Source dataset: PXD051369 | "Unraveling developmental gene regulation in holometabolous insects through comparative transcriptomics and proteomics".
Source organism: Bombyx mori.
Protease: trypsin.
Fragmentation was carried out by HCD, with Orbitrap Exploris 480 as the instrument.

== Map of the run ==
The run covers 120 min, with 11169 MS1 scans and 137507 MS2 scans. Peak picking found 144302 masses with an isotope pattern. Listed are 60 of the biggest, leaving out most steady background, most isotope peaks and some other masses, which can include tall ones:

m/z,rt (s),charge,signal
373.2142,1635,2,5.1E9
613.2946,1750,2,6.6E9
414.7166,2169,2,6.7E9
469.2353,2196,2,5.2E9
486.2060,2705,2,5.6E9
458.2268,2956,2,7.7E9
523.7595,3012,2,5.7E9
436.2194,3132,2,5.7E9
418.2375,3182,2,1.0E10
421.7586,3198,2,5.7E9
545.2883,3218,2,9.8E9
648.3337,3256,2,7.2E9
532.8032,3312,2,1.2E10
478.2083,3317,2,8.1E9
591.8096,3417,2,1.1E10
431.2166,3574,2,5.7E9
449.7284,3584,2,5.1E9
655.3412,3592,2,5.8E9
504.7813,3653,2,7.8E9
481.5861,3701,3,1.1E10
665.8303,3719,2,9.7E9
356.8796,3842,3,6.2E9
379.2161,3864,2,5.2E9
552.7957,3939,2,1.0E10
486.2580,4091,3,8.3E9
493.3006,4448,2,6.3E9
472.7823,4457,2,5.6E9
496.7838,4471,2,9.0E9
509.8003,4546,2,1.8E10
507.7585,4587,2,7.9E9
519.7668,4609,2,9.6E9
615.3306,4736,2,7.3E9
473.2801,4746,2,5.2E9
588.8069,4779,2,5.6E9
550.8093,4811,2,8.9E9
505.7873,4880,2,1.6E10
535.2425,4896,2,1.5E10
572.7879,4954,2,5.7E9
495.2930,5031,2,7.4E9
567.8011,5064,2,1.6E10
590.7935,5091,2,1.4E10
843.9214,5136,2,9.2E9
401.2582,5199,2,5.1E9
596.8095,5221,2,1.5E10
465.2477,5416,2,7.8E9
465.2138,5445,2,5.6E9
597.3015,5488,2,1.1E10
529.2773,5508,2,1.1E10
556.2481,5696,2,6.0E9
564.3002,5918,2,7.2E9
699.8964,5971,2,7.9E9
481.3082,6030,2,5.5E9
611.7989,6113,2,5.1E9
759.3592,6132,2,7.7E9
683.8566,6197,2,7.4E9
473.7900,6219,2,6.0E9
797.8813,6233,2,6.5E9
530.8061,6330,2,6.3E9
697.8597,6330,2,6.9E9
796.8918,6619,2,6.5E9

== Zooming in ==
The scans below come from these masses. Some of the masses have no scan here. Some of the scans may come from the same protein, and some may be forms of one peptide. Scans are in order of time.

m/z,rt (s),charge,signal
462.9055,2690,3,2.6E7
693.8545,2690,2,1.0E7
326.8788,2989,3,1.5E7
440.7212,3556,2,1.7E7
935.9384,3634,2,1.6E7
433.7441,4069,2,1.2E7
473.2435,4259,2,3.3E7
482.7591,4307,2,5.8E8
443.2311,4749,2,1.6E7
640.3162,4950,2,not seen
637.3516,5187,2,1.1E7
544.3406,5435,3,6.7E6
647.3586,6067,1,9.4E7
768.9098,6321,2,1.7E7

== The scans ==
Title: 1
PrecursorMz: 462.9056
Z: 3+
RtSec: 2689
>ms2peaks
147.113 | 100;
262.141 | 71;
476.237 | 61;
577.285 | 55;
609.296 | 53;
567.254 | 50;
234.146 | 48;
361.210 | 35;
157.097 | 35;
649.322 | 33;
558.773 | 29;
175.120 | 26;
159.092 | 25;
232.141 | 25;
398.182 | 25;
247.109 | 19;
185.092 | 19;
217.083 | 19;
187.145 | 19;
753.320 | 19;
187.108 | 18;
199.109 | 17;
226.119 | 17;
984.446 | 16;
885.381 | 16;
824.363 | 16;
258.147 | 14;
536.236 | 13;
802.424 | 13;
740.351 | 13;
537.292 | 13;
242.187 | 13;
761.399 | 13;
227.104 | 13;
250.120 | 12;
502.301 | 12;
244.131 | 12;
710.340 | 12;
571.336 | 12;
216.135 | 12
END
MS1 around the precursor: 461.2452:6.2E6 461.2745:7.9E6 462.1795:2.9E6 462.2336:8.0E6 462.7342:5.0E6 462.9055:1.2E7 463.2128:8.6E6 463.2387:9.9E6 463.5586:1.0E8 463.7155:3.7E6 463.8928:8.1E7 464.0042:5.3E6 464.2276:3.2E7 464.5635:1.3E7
Candidate: SPETGLYHNLQK (highly likely, 90%)
Protein: NAD-dependent deacetylase sirtuin 2 homolog (BmSirt2, Q5R1T8)
Annotation: {"y1": 147.113, "a2": 157.097, "b2": 185.092, "y2-NH3": 258.147, "y4": 502.301, "y9++": 537.292, "y6": 802.424}

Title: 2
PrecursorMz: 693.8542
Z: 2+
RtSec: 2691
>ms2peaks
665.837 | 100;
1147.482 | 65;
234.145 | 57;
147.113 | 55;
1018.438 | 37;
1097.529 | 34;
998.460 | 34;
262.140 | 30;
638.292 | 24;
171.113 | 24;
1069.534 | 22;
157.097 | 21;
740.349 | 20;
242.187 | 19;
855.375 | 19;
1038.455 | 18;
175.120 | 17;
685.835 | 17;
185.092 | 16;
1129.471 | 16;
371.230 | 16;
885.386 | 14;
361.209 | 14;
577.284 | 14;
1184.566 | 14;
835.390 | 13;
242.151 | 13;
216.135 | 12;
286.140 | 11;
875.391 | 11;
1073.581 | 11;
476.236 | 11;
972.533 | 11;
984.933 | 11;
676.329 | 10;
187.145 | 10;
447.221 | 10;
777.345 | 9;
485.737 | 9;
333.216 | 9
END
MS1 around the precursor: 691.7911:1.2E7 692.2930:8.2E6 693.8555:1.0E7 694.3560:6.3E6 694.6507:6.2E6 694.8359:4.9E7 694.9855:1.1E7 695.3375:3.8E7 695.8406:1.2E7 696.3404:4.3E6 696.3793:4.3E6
Candidate: SPETGLYHNLQK (highly likely, 90%)
Protein: NAD-dependent deacetylase sirtuin 2 homolog (BmSirt2, Q5R1T8)
Annotation: {"y1": 147.113, "a2": 157.097, "b2": 185.092, "a3": 286.140, "y3-NH3": 371.230, "y8": 972.533, "y9": 1073.581}

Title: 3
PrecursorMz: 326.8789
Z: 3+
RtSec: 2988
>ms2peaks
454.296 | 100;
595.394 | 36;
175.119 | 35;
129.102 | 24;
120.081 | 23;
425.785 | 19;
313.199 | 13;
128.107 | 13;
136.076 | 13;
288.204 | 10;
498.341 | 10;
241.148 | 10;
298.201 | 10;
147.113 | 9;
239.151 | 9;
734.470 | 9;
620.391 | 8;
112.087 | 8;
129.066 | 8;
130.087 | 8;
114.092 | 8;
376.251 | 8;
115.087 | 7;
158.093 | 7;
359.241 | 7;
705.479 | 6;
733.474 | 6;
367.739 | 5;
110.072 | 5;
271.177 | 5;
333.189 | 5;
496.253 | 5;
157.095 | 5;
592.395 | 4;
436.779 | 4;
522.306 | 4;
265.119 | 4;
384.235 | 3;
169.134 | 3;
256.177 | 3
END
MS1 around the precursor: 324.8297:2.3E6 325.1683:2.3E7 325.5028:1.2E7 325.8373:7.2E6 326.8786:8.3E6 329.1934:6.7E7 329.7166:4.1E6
Candidate: AGVRPPILR (almost certain, 99%)
Protein: NAD-dependent deacetylase sirtuin 2 homolog (BmSirt2, Q5R1T8)
Annotation: {"immonium R-NH3": 112.087, "b2": 129.066, "y1-NH3": 158.093, "y1": 175.119, "b5++": 241.148, "int. VR": 256.177, "y2-NH3": 271.177, "y2": 288.204, "y5++": 298.201, "int. GVR": 313.199, "y6-NH3++": 367.739, "y6++": 376.251, "b4": 384.235, "y7++": 425.785, "y8++": 454.296, "y4": 498.341, "y5": 595.394, "y6-NH3": 734.470}

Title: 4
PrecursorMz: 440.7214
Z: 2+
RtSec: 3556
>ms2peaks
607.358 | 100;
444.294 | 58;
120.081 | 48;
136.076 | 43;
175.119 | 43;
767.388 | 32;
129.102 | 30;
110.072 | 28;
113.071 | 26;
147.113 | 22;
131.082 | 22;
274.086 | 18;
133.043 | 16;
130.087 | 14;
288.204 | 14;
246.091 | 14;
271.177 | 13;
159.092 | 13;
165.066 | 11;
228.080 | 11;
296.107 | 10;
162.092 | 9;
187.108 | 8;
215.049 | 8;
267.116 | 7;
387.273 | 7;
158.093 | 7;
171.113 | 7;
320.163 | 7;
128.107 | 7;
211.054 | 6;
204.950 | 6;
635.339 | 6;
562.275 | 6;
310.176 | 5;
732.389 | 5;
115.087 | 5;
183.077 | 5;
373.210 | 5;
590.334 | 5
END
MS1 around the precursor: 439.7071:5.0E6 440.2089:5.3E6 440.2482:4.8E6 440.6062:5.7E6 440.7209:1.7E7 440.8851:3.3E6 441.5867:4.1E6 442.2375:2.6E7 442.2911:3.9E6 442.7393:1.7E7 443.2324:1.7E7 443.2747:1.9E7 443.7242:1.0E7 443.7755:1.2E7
Candidate: NMEAFLR (more likely than not, 80%)
Protein: Proline dehydrogenase (A0A8R2C9W6), if the peptide is right
Annotation: {"immonium F": 120.081, "y1-NH3": 158.093, "y1": 175.119, "b2-H2O": 228.080, "b2": 246.091, "y2-NH3": 271.177, "y2": 288.204, "y5": 635.339}

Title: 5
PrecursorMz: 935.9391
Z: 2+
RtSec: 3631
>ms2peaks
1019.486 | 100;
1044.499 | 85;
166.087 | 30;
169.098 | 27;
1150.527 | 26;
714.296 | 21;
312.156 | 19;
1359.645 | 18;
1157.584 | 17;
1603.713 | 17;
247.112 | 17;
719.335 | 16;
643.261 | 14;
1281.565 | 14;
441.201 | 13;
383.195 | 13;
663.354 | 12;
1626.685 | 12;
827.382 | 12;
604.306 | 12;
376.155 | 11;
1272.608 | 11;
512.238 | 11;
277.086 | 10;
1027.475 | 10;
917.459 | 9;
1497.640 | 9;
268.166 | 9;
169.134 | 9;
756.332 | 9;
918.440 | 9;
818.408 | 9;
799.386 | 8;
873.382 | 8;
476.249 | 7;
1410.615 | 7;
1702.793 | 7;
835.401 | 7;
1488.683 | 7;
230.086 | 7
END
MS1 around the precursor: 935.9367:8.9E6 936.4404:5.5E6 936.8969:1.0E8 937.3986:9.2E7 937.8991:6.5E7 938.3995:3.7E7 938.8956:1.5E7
Candidate: APVDESDLPEVDQNTNK (almost certain, 99%)
Protein: TLC domain-containing protein (101745731, A0A8R1WMH4)
Annotation: {"b2": 169.098, "b3": 268.166, "int. PVD": 312.156, "b4": 383.195, "int. PVDE": 441.201, "y4": 476.249, "b5": 512.238, "y5": 604.306, "int. PVDESD": 643.261, "b7": 714.296, "y6": 719.335, "a8": 799.386, "y7": 818.408, "b8": 827.382, "y9-NH3": 1027.475, "y9": 1044.499, "y10": 1157.584, "y11": 1272.608, "y12": 1359.645, "y13": 1488.683, "y14": 1603.713, "y15": 1702.793}
Another precursor seems to contribute: VM[+15.9949]ESEMMPSGDGQTMVK [z=2] - b2 247.112, b3 376.155, y6 663.354, y8 835.401, y10 1019.486, y11 1150.527, y12 1281.565, y13 1410.615, y14 1497.640, y15 1626.685

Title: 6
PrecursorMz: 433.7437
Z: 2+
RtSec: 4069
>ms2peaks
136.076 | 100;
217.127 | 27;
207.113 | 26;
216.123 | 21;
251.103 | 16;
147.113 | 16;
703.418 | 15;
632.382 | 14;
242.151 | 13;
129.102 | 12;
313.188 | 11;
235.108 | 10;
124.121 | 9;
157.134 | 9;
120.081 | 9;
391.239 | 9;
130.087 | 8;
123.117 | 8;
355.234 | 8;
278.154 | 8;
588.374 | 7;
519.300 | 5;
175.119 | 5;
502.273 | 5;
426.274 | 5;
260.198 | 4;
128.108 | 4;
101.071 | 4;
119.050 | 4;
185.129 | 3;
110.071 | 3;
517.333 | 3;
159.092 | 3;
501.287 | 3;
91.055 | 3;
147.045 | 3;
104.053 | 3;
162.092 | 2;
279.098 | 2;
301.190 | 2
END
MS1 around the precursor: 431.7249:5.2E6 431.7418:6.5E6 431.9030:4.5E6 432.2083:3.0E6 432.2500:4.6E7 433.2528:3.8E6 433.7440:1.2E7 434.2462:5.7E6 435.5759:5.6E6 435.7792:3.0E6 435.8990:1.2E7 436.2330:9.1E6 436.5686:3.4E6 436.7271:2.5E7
Candidate: YAIQLMK (almost certain, 99%)
Protein: Proline dehydrogenase (A0A8R2C9W6)
Annotation: {"immonium Q": 101.071, "immonium M": 104.053, "y1-H2O": 129.102, "y1-NH3": 130.087, "immonium Y": 136.076, "y1": 147.113, "int. AI-CO": 157.134, "int. AI": 185.129, "a2": 207.113, "b2": 235.108, "int. IQ": 242.151, "y2": 278.154, "int. AIQ": 313.188, "int. IQL": 355.234, "y3": 391.239, "int. AIQL": 426.274, "y4-H2O": 501.287, "y4-NH3": 502.273, "y4": 519.300, "y5": 632.382, "y6": 703.418}

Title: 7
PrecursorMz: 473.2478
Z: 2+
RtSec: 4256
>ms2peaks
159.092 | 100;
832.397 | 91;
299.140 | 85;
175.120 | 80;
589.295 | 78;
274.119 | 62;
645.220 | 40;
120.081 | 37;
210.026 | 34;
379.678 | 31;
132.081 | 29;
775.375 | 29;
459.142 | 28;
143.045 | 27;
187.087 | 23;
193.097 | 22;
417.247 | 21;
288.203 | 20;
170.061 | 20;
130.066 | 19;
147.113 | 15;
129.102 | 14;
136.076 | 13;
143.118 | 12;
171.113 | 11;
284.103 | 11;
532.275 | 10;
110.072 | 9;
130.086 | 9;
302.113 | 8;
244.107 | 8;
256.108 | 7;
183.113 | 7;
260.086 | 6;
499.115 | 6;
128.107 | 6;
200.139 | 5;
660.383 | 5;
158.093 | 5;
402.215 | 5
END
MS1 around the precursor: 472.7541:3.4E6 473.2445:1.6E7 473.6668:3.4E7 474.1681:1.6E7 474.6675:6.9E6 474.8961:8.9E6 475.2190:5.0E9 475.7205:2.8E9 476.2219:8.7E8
Candidate: LGWGDELR (highly likely, 90%)
Protein: NAD-dependent deacetylase sirtuin 2 homolog (BmSirt2, Q5R1T8)
Annotation: {"a2": 143.118, "y1-NH3": 158.093, "immonium W": 159.092, "b2": 171.113, "y1": 175.120, "int. GW": 244.107, "y2": 288.203, "y6-NH3++": 379.678, "y3": 417.247, "y4": 532.275, "y5": 589.295, "y6": 775.375, "y7": 832.397}

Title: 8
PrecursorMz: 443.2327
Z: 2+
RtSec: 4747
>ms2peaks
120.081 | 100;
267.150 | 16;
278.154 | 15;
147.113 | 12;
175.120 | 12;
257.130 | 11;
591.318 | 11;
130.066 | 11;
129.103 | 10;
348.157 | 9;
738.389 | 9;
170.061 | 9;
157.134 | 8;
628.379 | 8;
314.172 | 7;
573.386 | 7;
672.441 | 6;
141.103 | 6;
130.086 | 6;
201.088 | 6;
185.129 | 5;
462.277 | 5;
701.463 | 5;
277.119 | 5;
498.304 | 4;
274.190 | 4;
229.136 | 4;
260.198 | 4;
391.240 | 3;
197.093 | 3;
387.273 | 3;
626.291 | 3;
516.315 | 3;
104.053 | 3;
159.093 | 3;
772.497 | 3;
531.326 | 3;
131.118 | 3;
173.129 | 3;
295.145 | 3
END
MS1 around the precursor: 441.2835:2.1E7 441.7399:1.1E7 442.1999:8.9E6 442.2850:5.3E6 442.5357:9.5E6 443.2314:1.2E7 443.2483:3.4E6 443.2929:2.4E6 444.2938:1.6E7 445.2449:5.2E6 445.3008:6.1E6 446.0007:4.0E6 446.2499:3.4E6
Candidate: FFEAIMK (almost certain, 99%)
Protein: Proline dehydrogenase (A0A8R2C9W6)
Annotation: {"immonium M": 104.053, "immonium F": 120.081, "y1-H2O": 129.103, "y1-NH3": 130.086, "y1": 147.113, "int. AI-CO": 157.134, "int. AI": 185.129, "int. EA": 201.088, "a2": 267.150, "int. FE": 277.119, "y2": 278.154, "b2": 295.145, "int. EAI": 314.172, "int. FEA": 348.157, "y3": 391.240, "y4": 462.277, "y5": 591.318, "y6": 738.389}

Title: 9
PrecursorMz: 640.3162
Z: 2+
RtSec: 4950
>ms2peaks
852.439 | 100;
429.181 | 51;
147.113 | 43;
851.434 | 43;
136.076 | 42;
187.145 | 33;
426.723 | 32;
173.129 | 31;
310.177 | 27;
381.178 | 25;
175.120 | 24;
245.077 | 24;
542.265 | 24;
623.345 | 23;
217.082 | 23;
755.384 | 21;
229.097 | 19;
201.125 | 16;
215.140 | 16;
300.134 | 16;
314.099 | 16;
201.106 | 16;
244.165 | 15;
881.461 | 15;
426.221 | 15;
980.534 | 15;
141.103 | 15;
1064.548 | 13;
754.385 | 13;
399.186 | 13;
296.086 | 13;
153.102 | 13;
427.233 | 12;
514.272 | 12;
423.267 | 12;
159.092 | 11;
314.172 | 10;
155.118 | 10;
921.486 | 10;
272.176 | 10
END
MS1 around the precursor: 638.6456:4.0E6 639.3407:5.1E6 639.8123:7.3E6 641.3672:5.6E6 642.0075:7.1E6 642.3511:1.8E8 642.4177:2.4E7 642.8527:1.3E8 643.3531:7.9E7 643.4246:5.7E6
Candidate: DELDLTFNSPK as its M+1 isotope (about even, 45%)
Protein: Proline dehydrogenase (A0A8R2C9W6), if the peptide is right
Annotation: {"y1": 147.113, "a2": 217.082, "y2": 244.165, "b2": 245.077, "y3-NH3": 314.172, "y4-H2O": 427.233, "y8": 921.486}

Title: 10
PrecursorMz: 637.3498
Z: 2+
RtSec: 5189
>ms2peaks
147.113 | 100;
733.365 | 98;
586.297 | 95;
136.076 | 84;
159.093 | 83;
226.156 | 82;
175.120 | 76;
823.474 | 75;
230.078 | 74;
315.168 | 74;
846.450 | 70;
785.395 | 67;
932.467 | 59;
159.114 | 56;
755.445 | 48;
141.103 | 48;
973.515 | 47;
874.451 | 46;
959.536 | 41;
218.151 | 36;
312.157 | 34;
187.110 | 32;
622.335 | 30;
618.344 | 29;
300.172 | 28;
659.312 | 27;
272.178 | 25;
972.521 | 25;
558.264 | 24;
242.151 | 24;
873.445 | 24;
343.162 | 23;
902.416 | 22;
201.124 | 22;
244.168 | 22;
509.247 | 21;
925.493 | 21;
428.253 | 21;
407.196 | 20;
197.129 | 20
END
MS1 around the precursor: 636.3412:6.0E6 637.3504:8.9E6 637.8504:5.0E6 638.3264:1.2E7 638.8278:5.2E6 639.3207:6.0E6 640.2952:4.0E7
Candidate: [-17.0265]-QNPKPFFTLAK (about even, 40%)
Protein: NAD-dependent deacetylase sirtuin 2 homolog (BmSirt2, Q5R1T8), if the peptide is right
Annotation: {"y1": 147.113, "y2-NH3": 201.124, "y2": 218.151, "y7": 823.474}

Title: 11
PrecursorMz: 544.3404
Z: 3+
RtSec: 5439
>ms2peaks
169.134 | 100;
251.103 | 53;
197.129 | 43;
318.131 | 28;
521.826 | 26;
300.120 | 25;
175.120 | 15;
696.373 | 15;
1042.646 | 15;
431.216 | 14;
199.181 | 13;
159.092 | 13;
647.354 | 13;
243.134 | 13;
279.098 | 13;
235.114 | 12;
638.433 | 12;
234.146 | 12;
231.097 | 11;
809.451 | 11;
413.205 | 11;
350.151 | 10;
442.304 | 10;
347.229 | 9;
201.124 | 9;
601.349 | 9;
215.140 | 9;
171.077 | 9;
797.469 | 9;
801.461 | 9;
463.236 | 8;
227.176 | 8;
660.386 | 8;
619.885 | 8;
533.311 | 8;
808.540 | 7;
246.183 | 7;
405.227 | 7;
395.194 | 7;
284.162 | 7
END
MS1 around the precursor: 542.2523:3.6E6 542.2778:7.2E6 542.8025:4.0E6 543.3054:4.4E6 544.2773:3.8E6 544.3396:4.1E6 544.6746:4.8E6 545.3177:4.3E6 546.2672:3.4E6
Candidate: no reliable match

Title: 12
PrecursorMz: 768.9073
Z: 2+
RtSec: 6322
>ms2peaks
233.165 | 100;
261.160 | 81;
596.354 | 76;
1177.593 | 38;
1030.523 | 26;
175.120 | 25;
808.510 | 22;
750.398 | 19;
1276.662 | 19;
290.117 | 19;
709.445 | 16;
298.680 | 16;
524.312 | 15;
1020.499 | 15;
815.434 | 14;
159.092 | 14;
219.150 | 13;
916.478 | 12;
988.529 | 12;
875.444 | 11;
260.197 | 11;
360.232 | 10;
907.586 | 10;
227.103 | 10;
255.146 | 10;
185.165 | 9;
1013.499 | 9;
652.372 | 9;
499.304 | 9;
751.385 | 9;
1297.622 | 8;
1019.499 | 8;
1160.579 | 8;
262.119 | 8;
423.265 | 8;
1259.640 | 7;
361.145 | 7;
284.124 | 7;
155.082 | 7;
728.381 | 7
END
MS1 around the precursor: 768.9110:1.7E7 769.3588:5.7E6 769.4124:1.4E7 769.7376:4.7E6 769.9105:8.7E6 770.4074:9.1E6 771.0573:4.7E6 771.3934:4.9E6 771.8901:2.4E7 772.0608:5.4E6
Candidate: FLVFNTYQTYLK (almost certain, 99%)
Protein: Proline dehydrogenase (A0A8R2C9W6)
Annotation: {"a2": 233.165, "y2": 260.197, "b2": 261.160, "int. FN": 262.119, "b3": 360.232, "y3": 423.265, "y4": 524.312, "y5": 652.372, "y6": 815.434, "y7": 916.478, "b8": 1013.499, "y8": 1030.523, "y9-NH3": 1160.579, "y9": 1177.593, "y10-NH3": 1259.640, "y10": 1276.662}
Another precursor seems to contribute: GPEELSAAIKDADVVVIPAGVPR [z=3] - b2 155.082, y1 175.120, b3 284.124, y5 499.304, y6 596.354, y8 808.510

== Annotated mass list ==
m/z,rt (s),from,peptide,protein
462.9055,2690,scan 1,SPETGLYHNLQK,BmSirt2
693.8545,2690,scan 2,SPETGLYHNLQK,BmSirt2
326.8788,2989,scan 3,AGVRPPILR,BmSirt2
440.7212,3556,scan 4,NMEAFLR (uncertain),"Proline dehydrogenase (A0A8R2C9W6), if the peptide is right"
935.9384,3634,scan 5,APVDESDLPEVDQNTNK,TLC domain-containing protein (A0A8R1WMH4)
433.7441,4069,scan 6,YAIQLMK,Proline dehydrogenase (A0A8R2C9W6)
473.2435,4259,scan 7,LGWGDELR,BmSirt2
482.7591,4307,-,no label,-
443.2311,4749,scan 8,FFEAIMK,Proline dehydrogenase (A0A8R2C9W6)
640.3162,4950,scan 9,DELDLTFNSPK as its M+1 isotope (only a guess),"Proline dehydrogenase (A0A8R2C9W6), if the peptide is right"
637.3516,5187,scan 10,[-17.0265]-QNPKPFFTLAK (only a guess),"BmSirt2, if the peptide is right"
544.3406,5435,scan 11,no label,-
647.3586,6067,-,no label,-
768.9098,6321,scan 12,FLVFNTYQTYLK,Proline dehydrogenase (A0A8R2C9W6)

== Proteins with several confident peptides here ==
- Scans 1, 2, 3 and 7: 3 peptides of NAD-dependent deacetylase sirtuin 2 homolog (BmSirt2, Q5R1T8). These scans cover residues 109-120, 299-307 and 343-350 of its 387 residues. Scan 10 may belong here too.
- Scans 6, 8 and 12: 3 peptides of Proline dehydrogenase (A0A8R2C9W6). These scans cover residues 82-88, 386-397 and 486-492 of its 587 residues. Scans 4 and 9 may belong here too.